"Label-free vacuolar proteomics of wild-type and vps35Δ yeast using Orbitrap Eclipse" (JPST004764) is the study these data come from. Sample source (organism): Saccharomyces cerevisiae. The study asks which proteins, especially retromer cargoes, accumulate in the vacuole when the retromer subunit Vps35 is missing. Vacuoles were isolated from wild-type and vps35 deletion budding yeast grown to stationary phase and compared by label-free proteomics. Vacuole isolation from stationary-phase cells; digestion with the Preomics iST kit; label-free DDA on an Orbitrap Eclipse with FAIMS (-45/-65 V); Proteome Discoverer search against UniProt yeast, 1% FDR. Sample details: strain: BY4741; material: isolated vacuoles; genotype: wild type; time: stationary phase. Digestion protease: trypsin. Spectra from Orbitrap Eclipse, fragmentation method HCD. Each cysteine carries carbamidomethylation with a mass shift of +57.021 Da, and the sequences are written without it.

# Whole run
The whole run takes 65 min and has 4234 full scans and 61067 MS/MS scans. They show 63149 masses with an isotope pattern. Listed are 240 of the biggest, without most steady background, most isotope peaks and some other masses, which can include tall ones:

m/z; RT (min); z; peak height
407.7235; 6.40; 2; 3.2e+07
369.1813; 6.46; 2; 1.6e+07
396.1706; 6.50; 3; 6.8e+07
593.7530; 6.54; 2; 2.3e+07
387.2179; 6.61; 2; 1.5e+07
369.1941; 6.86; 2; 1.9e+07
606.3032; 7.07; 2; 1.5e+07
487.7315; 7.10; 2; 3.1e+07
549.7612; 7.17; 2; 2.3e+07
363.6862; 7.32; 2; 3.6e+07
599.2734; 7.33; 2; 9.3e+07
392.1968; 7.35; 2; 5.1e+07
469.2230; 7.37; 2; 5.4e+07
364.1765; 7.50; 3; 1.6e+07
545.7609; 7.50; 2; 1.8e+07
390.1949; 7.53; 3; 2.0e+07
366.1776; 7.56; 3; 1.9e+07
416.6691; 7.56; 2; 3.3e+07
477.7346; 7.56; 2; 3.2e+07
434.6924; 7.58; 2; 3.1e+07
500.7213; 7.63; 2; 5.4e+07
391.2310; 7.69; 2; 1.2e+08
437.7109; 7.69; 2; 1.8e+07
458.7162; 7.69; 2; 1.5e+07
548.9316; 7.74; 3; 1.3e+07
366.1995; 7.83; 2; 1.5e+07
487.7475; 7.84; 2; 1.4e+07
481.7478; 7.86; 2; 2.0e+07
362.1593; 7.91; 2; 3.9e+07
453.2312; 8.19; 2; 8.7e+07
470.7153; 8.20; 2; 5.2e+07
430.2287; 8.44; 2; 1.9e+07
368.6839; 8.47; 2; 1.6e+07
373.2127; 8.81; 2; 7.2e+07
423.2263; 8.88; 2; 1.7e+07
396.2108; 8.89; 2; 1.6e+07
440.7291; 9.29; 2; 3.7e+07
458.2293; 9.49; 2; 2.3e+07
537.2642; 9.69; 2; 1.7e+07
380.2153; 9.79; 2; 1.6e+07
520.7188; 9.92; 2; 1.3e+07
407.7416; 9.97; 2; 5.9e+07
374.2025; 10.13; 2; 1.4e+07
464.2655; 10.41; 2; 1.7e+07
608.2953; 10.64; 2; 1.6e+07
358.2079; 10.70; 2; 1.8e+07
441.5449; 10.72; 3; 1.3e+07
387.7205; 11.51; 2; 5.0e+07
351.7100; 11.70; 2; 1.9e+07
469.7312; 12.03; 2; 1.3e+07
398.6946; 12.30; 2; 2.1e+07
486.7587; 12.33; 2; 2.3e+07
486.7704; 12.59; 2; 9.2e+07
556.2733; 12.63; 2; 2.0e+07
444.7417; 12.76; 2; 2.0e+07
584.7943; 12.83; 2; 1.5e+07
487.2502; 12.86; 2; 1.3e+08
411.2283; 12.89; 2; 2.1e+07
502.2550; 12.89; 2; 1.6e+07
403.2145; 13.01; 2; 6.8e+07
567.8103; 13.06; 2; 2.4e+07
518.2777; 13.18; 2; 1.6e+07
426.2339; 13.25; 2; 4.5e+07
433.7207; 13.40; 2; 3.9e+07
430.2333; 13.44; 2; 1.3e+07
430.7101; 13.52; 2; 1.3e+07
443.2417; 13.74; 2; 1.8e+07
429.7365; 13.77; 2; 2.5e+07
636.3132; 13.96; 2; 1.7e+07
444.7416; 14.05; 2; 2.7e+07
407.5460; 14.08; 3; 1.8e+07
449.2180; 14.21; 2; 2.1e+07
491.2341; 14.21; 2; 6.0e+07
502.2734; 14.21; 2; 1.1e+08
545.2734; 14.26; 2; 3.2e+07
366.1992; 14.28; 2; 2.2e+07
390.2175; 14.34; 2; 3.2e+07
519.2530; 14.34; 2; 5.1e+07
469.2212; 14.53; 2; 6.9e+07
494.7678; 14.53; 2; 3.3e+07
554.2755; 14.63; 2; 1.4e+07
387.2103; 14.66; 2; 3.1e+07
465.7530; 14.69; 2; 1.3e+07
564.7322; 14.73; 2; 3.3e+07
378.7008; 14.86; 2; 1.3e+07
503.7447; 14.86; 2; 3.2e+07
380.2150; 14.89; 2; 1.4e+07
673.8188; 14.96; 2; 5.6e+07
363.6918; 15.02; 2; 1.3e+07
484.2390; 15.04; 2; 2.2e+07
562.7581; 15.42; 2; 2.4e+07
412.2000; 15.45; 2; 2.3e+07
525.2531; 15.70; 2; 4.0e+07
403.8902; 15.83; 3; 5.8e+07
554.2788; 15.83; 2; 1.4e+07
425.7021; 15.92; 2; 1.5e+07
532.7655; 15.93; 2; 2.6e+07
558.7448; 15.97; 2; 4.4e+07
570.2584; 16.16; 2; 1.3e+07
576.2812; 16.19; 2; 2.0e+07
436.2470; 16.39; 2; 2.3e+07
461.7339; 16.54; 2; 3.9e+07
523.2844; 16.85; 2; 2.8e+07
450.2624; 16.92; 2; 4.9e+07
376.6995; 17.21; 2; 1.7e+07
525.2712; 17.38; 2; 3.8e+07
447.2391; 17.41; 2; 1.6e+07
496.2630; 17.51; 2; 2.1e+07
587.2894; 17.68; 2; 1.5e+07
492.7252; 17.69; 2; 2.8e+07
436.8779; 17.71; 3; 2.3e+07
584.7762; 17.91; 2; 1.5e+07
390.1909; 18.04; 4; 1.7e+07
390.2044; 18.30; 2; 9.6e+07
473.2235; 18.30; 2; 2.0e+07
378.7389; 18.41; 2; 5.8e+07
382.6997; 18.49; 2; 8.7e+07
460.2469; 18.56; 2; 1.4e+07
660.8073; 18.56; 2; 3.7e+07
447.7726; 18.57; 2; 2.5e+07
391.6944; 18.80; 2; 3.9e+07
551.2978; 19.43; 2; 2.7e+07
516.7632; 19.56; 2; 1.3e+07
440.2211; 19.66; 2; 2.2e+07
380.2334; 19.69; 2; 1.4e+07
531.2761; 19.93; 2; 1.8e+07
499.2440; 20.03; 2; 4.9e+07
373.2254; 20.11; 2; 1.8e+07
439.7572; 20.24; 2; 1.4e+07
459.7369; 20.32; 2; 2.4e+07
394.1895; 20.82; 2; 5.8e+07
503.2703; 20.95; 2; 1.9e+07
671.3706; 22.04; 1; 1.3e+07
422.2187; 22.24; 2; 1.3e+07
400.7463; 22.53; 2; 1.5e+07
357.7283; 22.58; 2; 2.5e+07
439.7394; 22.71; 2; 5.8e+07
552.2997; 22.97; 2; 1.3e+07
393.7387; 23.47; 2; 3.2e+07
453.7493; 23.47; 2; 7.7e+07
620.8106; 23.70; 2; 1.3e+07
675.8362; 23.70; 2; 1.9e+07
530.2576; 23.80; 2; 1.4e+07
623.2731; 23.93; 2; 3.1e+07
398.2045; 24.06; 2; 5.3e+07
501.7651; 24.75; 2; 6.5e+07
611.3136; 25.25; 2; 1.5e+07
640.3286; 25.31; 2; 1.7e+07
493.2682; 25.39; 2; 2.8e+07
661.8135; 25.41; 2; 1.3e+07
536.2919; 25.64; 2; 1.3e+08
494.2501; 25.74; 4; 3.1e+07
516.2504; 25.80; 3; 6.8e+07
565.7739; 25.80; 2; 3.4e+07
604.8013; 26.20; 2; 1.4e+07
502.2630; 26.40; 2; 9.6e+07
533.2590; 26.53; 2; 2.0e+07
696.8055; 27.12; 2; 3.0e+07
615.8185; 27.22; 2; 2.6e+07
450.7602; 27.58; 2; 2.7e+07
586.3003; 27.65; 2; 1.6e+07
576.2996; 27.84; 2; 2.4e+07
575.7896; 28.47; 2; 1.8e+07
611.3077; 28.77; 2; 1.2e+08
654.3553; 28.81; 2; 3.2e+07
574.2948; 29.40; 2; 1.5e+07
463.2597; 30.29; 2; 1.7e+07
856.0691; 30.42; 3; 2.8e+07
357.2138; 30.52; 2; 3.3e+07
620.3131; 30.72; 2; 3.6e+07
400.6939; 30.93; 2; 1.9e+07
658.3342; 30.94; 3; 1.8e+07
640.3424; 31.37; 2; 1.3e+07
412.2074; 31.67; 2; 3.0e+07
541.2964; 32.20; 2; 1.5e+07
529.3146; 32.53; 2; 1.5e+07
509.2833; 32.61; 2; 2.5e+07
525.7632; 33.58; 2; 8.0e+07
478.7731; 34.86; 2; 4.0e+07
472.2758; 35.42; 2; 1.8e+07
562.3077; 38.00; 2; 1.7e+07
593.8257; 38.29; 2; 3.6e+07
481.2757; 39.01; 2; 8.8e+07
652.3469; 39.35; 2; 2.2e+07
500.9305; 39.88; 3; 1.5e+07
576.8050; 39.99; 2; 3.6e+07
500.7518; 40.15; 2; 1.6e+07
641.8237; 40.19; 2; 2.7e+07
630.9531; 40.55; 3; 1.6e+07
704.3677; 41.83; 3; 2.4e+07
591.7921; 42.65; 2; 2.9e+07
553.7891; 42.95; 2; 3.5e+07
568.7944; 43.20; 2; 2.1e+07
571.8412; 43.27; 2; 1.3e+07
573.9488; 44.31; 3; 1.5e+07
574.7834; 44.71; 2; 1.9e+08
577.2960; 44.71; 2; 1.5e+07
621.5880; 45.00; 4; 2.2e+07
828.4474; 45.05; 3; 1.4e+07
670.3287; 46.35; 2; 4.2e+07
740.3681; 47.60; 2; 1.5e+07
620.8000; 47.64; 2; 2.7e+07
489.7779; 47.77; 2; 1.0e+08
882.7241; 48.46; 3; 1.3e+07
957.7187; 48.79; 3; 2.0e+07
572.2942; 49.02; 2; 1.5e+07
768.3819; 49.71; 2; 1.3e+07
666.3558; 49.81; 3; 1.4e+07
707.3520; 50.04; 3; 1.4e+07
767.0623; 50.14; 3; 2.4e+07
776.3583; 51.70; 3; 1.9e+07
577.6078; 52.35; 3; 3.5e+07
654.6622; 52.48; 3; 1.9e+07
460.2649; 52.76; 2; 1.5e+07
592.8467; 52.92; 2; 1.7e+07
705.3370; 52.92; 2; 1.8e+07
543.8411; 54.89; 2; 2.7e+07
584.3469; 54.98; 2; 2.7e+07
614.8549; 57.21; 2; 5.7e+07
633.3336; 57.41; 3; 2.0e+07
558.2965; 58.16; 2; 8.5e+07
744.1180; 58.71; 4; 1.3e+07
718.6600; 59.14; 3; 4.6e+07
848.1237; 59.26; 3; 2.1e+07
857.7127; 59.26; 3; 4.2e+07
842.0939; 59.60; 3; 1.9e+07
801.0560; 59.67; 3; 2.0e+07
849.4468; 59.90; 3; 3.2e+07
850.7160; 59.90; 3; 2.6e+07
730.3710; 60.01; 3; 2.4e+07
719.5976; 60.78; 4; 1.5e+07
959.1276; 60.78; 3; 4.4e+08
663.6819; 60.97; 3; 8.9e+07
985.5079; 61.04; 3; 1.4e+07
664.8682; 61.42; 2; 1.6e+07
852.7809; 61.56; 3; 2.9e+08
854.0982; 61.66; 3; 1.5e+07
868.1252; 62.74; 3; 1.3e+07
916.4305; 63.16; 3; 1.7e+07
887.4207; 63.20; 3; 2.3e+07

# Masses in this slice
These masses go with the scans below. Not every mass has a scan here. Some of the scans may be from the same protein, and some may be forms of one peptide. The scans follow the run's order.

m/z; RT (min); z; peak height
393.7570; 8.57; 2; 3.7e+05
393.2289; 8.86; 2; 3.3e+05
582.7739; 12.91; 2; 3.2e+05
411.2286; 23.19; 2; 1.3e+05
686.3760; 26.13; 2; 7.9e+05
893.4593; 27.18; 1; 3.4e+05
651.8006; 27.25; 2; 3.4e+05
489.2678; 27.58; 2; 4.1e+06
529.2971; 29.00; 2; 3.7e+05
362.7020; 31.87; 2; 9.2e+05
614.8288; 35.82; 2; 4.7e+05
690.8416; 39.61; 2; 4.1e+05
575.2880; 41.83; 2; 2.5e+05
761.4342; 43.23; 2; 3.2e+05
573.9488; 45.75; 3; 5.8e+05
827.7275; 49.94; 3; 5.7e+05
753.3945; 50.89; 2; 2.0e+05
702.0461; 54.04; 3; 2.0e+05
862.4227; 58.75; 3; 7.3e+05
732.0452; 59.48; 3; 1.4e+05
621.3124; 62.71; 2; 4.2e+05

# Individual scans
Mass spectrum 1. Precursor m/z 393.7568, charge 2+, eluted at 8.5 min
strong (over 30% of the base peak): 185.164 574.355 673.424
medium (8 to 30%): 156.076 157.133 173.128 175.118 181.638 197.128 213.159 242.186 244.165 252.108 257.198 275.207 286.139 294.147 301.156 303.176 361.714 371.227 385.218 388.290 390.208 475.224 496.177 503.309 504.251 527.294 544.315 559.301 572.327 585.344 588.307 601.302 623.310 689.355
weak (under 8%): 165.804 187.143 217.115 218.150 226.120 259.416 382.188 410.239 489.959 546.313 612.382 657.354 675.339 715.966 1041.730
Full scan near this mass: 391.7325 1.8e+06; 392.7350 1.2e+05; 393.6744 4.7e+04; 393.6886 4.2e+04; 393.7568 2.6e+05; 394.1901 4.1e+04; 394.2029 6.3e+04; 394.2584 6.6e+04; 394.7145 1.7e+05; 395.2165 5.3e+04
Sequence: IVADLKK
Confidence in the match: probable, 95%
Source protein: Cytochrome b-c1 complex subunit 2, mitochondrial (QCR2, P07257)
Peaks accounted for:
y2: 275.207
y3: 388.290
y5: 574.355
y6: 673.424
b2: 213.159
y2-18: 257.198
a2: 185.164
internal VAD: 286.139

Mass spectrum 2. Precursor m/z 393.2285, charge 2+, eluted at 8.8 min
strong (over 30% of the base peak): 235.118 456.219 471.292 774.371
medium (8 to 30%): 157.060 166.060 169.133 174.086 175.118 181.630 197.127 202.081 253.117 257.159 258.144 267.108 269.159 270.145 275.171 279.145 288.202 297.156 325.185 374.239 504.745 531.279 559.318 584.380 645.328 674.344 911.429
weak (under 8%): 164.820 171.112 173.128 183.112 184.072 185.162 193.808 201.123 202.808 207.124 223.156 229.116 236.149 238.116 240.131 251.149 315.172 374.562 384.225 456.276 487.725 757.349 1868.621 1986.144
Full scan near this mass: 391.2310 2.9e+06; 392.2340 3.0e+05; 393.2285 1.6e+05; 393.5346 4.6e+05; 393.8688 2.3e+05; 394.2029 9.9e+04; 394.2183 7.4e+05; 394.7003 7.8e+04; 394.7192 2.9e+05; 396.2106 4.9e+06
Sequence: NSIPVQK
Confidence in the match: probable, 90%
Source protein: Regulator of V-ATPase in vacuolar membrane protein 1 (RAV1, P47104)
Peaks accounted for:
y2: 275.171
y3: 374.239
y4: 471.292
y4^2+: 236.149
y5: 584.380
b2: 202.081
b3: 315.172
y2-18: 257.159
y2-17: 258.144
b2-18: 184.072
b3-18: 297.156
a2: 174.086
precursor-18^2+: 384.225
internal PVQ: 325.185

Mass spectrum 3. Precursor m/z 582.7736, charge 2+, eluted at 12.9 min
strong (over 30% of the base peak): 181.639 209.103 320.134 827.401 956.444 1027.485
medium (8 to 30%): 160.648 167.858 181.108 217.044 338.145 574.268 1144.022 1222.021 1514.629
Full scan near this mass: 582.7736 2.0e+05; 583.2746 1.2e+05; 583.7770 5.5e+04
Sequence: HAEPSGTFYR
Confidence in the match: probable, 85%
Runners-up: something else, unlikely, 15%
Source protein: Proteasome subunit alpha type-5 (PUP2, P32379)
Peaks accounted for:
y7: 827.401
y8: 956.444
y9: 1027.485
b2: 209.103
b3: 338.145
b3-18: 320.134
a2: 181.108

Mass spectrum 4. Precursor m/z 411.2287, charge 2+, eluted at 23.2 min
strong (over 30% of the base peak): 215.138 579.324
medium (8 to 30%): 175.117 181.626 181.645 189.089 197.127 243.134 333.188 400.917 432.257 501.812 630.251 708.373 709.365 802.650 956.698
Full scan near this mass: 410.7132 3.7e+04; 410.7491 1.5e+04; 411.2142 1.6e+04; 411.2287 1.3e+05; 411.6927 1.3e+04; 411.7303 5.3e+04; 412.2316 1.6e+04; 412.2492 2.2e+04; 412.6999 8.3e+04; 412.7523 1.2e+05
Sequence: LEFVASR
Confidence in the match: probable, 95%
Source protein: Malate dehydrogenase, cytoplasmic (MDH2, P22133)
Peaks accounted for:
y1: 175.117
y3: 333.188
y4: 432.257
y5: 579.324
y6: 708.373
b2: 243.134
a2: 215.138

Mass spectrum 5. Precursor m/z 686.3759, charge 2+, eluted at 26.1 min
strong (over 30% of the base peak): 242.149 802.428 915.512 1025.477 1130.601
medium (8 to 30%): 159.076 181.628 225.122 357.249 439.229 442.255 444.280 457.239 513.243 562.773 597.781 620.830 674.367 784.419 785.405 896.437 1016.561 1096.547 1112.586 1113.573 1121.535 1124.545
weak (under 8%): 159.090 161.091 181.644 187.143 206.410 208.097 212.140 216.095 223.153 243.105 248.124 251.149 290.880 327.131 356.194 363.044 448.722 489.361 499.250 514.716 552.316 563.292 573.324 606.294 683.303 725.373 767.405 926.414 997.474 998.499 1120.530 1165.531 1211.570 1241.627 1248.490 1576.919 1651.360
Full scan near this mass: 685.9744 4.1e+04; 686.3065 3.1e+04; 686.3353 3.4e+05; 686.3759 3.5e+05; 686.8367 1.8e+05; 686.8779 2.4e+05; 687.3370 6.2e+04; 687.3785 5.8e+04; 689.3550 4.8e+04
Sequence: LQNTIQTESPIK
Confidence in the match: confident, 99%
Source protein: Regulator of V-ATPase in vacuolar membrane protein 1 (RAV1, P47104)
Peaks accounted for:
y3: 357.249
y4: 444.280
y5: 573.324
y6: 674.367
y7: 802.428
y8: 915.512
y9: 1016.561
y10: 1130.601
b2: 242.149
b3: 356.194
b4: 457.239
y7-18: 784.419
y7-17: 785.405
y10-18: 1112.586
y10-17: 1113.573
y11-17: 1241.627
y11-18^2+: 620.830
b2-17: 225.122
b4-18: 439.229
b5-18: 552.316
internal NT: 216.095

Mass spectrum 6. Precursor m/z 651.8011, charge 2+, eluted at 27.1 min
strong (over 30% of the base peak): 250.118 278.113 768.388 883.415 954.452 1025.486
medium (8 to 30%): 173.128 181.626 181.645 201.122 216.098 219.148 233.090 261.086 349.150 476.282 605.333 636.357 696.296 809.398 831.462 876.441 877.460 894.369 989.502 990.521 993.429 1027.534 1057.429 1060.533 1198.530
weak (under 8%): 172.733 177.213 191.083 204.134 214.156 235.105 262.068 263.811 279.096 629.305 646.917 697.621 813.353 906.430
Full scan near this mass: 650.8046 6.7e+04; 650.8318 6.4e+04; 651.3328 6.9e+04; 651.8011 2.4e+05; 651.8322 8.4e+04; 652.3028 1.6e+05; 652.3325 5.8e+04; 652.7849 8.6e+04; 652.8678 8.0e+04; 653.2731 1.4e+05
Sequence: NYAADYELSTR
Confidence in the match: confident, 99%
Source protein: Inclusion body clearance protein IML2 (IML2, P47031)
Peaks accounted for:
y4: 476.282
y6: 768.388
y7: 883.415
y8: 954.452
y9: 1025.486
b2: 278.113
b3: 349.150
b2-17: 261.086
a2: 250.118
internal LS-28: 173.128
internal LS: 201.122
internal DY: 279.096

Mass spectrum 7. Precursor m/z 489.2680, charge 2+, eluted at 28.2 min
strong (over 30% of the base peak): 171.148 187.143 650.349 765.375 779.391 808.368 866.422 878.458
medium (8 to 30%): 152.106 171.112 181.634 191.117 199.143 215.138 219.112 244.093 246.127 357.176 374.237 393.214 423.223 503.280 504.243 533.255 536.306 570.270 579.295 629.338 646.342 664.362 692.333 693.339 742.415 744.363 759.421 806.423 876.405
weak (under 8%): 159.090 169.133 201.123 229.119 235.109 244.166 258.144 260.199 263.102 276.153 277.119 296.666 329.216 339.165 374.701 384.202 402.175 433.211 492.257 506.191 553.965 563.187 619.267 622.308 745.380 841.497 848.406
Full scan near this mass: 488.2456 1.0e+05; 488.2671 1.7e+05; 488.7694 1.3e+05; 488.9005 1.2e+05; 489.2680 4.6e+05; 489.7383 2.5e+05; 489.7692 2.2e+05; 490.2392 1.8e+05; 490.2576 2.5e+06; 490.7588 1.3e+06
Sequence: VVDQLFEK
Confidence in the match: confident, 99%
Source protein: 26S proteasome regulatory subunit RPN6 (RPN6, Q12377)
Peaks accounted for:
y2: 276.153
y3: 423.223
y4: 536.306
y5: 664.362
y6: 779.391
y7: 878.458
b2: 199.143
y2-18: 258.144
a2: 171.148
internal DQL: 357.176
internal DQLF: 504.243
Likely co-fragmented peptide: LTDFENLK [z=2] - b2 215.138, y3 374.237, y4 503.280, y5 650.349, y6 765.375, y7 866.422

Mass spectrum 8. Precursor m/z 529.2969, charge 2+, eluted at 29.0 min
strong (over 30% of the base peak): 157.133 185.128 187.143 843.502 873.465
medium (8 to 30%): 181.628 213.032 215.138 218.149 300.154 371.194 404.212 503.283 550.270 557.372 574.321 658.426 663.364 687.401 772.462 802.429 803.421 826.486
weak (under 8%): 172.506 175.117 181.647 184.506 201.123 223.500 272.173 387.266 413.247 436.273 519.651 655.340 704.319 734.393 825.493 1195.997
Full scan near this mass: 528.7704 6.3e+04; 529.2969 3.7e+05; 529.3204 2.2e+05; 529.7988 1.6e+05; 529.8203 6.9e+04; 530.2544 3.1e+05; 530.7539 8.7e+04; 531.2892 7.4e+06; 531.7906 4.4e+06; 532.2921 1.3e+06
Sequence: AIADLAVGEAK
Confidence in the match: confident, 99%
Source protein: External NADH-ubiquinone oxidoreductase 1, mitochondrial (NDE1, P40215)
Peaks accounted for:
y2: 218.149
y4: 404.212
y5: 503.283
y6: 574.321
y7: 687.401
y8: 802.429
y9: 873.465
b2: 185.128
b4: 371.194
y2-17: 201.123
a2: 157.133
internal IAD: 300.154

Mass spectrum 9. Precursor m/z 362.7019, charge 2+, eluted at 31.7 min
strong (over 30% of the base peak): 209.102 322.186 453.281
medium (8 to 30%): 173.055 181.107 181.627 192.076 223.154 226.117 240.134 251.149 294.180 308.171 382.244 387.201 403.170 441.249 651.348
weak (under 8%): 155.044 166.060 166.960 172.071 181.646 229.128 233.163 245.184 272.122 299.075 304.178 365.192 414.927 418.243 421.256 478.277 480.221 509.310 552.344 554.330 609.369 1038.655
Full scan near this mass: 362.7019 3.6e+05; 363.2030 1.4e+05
Sequence: DGVAHLL
Confidence in the match: confident, 99%
Source protein: Cytochrome b-c1 complex subunit 2, mitochondrial (QCR2, P07257)
Peaks accounted for:
y2: 245.184
y3: 382.244
y4: 453.281
y5: 552.344
y6: 609.369
b2: 173.055
b3: 272.122
b5: 480.221
b2-18: 155.044

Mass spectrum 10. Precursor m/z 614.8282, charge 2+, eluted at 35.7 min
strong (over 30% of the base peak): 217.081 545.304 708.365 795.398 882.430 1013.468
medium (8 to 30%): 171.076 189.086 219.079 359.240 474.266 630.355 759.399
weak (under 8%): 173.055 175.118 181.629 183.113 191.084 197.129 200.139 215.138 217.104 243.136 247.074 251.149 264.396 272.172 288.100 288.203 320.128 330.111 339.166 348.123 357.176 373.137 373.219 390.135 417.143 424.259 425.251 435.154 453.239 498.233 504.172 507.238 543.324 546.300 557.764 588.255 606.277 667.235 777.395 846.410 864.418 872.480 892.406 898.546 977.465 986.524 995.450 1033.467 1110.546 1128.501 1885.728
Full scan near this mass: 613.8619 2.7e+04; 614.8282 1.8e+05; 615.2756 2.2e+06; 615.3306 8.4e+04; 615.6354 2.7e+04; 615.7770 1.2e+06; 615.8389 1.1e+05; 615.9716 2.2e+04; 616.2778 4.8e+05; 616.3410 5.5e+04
Sequence: EINIESGLTPR
Confidence in the match: probable, 90%
Source protein: Malate dehydrogenase, cytoplasmic (MDH2, P22133)
Peaks accounted for:
y1: 175.118
y2: 272.172
y3: 373.219
y5: 543.324
y6: 630.355
y7: 759.399
y8: 872.480
y9: 986.524
b2: 243.136
b3: 357.176
b3-18: 339.166
a2: 215.138

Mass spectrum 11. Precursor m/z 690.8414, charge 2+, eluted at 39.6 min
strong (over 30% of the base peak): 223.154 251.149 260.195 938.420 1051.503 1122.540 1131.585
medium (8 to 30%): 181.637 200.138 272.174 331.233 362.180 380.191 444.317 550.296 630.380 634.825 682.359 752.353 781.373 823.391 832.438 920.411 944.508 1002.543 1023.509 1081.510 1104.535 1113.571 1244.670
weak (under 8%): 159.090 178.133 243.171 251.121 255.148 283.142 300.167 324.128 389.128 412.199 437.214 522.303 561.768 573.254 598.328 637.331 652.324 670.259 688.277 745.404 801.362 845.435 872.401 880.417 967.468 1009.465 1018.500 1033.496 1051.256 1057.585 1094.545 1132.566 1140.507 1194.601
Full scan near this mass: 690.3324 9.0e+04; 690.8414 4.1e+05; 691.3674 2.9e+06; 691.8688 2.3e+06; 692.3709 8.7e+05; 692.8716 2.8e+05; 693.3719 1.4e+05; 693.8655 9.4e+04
Sequence: WLNSVEFEQTK
Confidence in the match: probable, 90%
Source protein: Protein SNQ2 (SNQ2, P32568)
Peaks accounted for:
y5: 652.324
y6: 781.373
y8: 967.468
y9: 1081.510
y10: 1194.601
b2: 300.167
a2: 272.174
imm. W: 159.090

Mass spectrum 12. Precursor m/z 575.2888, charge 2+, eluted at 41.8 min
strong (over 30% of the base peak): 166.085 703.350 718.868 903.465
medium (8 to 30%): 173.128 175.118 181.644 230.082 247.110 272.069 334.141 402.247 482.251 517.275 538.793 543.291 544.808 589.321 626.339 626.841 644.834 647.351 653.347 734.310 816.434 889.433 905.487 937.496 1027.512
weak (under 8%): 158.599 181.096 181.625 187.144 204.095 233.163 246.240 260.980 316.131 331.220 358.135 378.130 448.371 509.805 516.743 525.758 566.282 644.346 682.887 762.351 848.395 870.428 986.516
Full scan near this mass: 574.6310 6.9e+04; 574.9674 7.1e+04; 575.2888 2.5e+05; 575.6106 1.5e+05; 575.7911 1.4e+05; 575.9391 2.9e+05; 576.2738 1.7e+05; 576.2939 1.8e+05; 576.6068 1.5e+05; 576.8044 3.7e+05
Sequence: VM(ox)SLWDLNR
Confidence in the match: confident, 99%
Source protein: Regulator of V-ATPase in vacuolar membrane protein 1 (RAV1, P47104)
Peaks accounted for:
y1: 175.118
y3: 402.247
y4: 517.275
y5: 703.350
y6: 816.434
y7: 903.465
y8^2+: 525.758
b2: 247.110
b3: 334.141
y8-18^2+: 516.743
b3-18: 316.131
precursor-64^2+: 543.291
precursor-18^2+: 566.282

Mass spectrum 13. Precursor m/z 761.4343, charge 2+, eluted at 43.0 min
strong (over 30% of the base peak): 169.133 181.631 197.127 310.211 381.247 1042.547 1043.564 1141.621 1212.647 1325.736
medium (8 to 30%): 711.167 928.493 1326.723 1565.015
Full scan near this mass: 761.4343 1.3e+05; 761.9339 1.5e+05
Sequence: PVLAVNNGGPLETIK
Confidence in the match: probable, 90%
Source protein: Alpha-1,3/1,6-mannosyltransferase ALG2 (ALG2, P43636)
Peaks accounted for:
y10: 1042.547
y11: 1141.621
y12: 1212.647
y13: 1325.736
b2: 197.127
b3: 310.211
b4: 381.247
a2: 169.133

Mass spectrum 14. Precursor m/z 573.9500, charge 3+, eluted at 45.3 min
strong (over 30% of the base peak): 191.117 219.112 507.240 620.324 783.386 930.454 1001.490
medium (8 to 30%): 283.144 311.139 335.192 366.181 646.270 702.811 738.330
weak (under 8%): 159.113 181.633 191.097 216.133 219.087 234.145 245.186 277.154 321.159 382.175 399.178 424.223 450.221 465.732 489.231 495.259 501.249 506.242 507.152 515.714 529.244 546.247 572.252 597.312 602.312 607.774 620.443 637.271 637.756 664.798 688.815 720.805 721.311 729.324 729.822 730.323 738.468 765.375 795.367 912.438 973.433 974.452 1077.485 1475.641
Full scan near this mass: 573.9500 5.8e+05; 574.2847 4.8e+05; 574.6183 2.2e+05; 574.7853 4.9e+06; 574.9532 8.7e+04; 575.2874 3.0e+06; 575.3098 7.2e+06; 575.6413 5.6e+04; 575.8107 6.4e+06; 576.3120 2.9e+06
Sequence: not identified
Some peaks fit a peptide that may have been co-isolated: FAFYLGDTSK [z=2] - b2 219.112, y2 234.145, y3 335.192, b3 366.181, y4 450.221, y5 507.240, b4 529.244, y6 620.324, y7 783.386, y8 930.454, y9 1001.490

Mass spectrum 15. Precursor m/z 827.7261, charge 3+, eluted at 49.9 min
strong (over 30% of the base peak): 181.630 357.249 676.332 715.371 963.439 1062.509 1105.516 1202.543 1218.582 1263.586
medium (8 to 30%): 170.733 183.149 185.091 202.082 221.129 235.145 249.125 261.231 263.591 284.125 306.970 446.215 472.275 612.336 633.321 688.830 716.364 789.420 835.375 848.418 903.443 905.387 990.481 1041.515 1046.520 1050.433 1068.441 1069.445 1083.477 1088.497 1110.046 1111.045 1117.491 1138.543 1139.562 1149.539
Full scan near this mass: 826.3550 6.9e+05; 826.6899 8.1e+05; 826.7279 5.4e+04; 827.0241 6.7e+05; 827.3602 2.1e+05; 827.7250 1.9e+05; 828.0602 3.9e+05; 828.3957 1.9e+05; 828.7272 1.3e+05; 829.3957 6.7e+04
Sequence: KLDFESQDVSNLDSNLGM(ox)DPLK
Confidence in the match: confident, 99%
Source protein: Regulator of V-ATPase in vacuolar membrane protein 1 (RAV1, P47104)
Peaks accounted for:
y3: 357.249
y4: 472.275
y6: 676.332
y7: 789.420
y9: 990.481
y10: 1105.516
b5: 633.321
b7: 848.418
b8: 963.439
b9: 1062.509
b10: 1149.539
b11: 1263.586
b12^2+: 688.830
y6-64: 612.336
y10-64: 1041.515
y10-17: 1088.497
internal SN: 202.082

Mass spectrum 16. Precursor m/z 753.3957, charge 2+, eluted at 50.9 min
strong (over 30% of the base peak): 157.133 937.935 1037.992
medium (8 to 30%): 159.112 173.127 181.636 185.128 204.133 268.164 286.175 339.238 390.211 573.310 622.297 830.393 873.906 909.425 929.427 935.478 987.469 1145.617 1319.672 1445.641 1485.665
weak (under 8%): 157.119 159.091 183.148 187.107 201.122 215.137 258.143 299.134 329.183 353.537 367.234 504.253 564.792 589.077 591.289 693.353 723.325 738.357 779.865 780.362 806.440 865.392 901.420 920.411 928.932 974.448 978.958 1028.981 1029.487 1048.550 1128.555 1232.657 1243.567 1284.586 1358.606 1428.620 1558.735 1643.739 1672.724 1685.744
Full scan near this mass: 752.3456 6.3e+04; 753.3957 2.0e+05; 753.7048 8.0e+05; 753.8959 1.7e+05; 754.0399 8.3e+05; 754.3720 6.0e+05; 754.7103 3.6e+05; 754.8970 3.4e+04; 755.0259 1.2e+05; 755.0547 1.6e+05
Sequence: SVSSPIELNFDAVK
Confidence in the match: probable, 90%
Source protein: Cytochrome b-c1 complex subunit 2, mitochondrial (QCR2, P07257)
Peaks accounted for:
y6: 693.353
y7: 806.440
y8: 935.478
y9: 1048.550
y10: 1145.617
y10^2+: 573.310
y11: 1232.657
y12: 1319.672
b2: 187.107
y10-17^2+: 564.792
b12-17: 1243.567
a2: 159.112

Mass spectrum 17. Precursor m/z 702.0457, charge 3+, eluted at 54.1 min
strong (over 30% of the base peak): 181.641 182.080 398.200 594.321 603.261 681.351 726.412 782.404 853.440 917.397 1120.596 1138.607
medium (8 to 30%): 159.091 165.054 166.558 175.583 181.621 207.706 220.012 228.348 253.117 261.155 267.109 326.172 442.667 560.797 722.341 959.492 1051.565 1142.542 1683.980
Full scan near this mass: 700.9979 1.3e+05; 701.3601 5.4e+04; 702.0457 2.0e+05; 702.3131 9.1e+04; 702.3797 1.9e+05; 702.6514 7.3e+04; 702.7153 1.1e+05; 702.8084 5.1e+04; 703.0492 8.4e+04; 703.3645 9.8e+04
Sequence: KLNLQEPLDSIATSPVHEL
Confidence in the match: probable, 90%
Source protein: Inclusion body clearance protein IML2 (IML2, P47031)
Peaks accounted for:
y3: 398.200
y5: 594.321
y6: 681.351
y7: 782.404
y8: 853.440
b6: 726.412
b9: 1051.565
b10: 1138.607
b10-18: 1120.596
b10-18^2+: 560.797
internal HE: 267.109
internal PLD: 326.172

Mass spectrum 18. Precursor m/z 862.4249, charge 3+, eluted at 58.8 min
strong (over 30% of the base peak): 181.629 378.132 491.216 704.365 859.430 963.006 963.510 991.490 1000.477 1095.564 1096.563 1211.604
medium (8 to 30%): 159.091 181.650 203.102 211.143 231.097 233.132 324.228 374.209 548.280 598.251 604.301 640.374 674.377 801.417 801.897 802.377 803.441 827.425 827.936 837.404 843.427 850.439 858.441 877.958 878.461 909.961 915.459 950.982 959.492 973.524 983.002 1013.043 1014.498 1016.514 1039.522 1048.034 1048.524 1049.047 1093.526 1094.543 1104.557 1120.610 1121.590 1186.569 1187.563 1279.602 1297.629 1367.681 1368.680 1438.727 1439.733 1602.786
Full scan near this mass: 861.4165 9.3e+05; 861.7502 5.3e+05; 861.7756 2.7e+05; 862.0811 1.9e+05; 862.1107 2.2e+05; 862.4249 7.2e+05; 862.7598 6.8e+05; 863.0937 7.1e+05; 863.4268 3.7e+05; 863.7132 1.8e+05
Sequence: TEM(ox)LLYTPAYEHFGIVPLEAM(ox)K
Confidence in the match: probable, 90%
Source protein: Alpha-1,3/1,6-mannosyltransferase ALG2 (ALG2, P43636)
Peaks accounted for:
y6: 704.365
y7: 803.441
y9: 973.524
y10: 1120.610
y15^2+: 859.430
y16^2+: 909.961
y17^2+: 991.490
y18^2+: 1048.034
b2: 231.097
b3: 378.132
b4: 491.216
b5: 604.301
y12-18: 1368.680
y14-18: 1602.786
y14-18^2+: 801.897
y15-18^2+: 850.439
y16-64^2+: 877.958
y17-64^2+: 959.492
y18-17^2+: 1039.522
y19-18^2+: 1095.564
a2: 203.102
internal M(ox)LL: 374.209
y16-64^2+ iso1: 878.461

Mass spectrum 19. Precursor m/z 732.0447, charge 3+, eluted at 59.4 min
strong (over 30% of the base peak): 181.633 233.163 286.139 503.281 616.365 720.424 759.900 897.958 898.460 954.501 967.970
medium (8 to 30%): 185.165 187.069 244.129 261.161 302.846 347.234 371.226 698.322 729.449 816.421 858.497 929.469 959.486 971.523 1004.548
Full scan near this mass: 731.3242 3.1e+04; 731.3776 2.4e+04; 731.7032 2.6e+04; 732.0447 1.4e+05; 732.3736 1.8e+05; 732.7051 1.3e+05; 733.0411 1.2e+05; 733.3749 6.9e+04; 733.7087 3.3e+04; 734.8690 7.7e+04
Sequence: ADVIYNGELDVHFPYLTVK selected as M+1
Confidence in the match: probable, 90%
Source protein: Protein SNQ2 (SNQ2, P32568)
Peaks accounted for:
y3: 347.234
y6: 720.424
y8: 1004.548
y14^2+: 816.421
y15^2+: 897.958
y16^2+: 954.501
b2: 187.069
b3: 286.139
y15^2+ iso1: 898.460

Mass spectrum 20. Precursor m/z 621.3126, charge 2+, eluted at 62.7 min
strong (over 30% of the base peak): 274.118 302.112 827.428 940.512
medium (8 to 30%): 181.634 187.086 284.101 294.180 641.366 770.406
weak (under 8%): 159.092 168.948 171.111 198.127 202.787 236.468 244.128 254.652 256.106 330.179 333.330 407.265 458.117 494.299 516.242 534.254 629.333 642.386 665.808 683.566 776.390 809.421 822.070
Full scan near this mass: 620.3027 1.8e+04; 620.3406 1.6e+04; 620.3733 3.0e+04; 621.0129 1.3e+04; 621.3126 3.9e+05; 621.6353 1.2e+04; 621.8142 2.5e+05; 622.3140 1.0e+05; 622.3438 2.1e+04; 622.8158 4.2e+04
Sequence: DWIGEFSLFK
Confidence in the match: confident, 99%
Source protein: Protein CAJ1 (CAJ1, P39101)
Peaks accounted for:
y2: 294.180
y3: 407.265
y4: 494.299
y5: 641.366
y6: 770.406
y7: 827.428
y8: 940.512
b2: 302.112
y7-18: 809.421
b2-18: 284.101
a2: 274.118
internal IG: 171.111
imm. W: 159.092

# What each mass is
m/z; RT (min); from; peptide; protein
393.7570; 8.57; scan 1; IVADLKK; QCR2
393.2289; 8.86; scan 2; NSIPVQK; RAV1
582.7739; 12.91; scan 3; HAEPSGTFYR; PUP2
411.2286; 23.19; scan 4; LEFVASR; MDH2
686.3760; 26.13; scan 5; LQNTIQTESPIK; RAV1
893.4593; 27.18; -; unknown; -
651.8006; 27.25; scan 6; NYAADYELSTR; IML2
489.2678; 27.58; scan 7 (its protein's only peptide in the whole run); VVDQLFEK; RPN6 (rests on one peptide)
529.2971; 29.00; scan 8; AIADLAVGEAK; NDE1
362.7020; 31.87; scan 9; DGVAHLL; QCR2
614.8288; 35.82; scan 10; EINIESGLTPR; MDH2
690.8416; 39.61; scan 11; WLNSVEFEQTK; SNQ2
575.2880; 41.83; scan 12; VM(ox)SLWDLNR; RAV1
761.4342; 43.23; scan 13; PVLAVNNGGPLETIK; ALG2
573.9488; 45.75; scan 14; unknown; -
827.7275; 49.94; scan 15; KLDFESQDVSNLDSNLGM(ox)DPLK; RAV1
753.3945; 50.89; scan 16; SVSSPIELNFDAVK; QCR2
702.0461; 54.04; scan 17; KLNLQEPLDSIATSPVHEL; IML2
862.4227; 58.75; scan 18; TEM(ox)LLYTPAYEHFGIVPLEAM(ox)K; ALG2
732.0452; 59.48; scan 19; ADVIYNGELDVHFPYLTVK selected as M+1; SNQ2
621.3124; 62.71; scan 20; DWIGEFSLFK; CAJ1

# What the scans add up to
- Scans 1, 9 and 16: 3 peptides of Cytochrome b-c1 complex subunit 2, mitochondrial (QCR2, P07257). These scans cover residues 45-51, 304-310 and 331-344 of its 368 residues.
- Scans 2, 5, 12 and 15: 4 peptides of Regulator of V-ATPase in vacuolar membrane protein 1 (RAV1, P47104). These scans cover residues 426-437, 622-630, 790-811 and 1201-1207 of its 1357 residues.
- Scans 4 and 10: 2 peptides of Malate dehydrogenase, cytoplasmic (MDH2, P22133). These scans cover residues 192-202 and 367-373 of its 377 residues.
- Scans 6 and 17: 2 peptides of Inclusion body clearance protein IML2 (IML2, P47031). These scans cover residues 564-582 and 704-714 of its 731 residues.
- Scans 11 and 19: 2 peptides of Protein SNQ2 (SNQ2, P32568). These scans cover residues 237-255 and 1128-1138 of its 1501 residues.
- Scans 13 and 18: 2 peptides of Alpha-1,3/1,6-mannosyltransferase ALG2 (ALG2, P43636). These scans cover residues 325-346 and 350-364 of its 503 residues.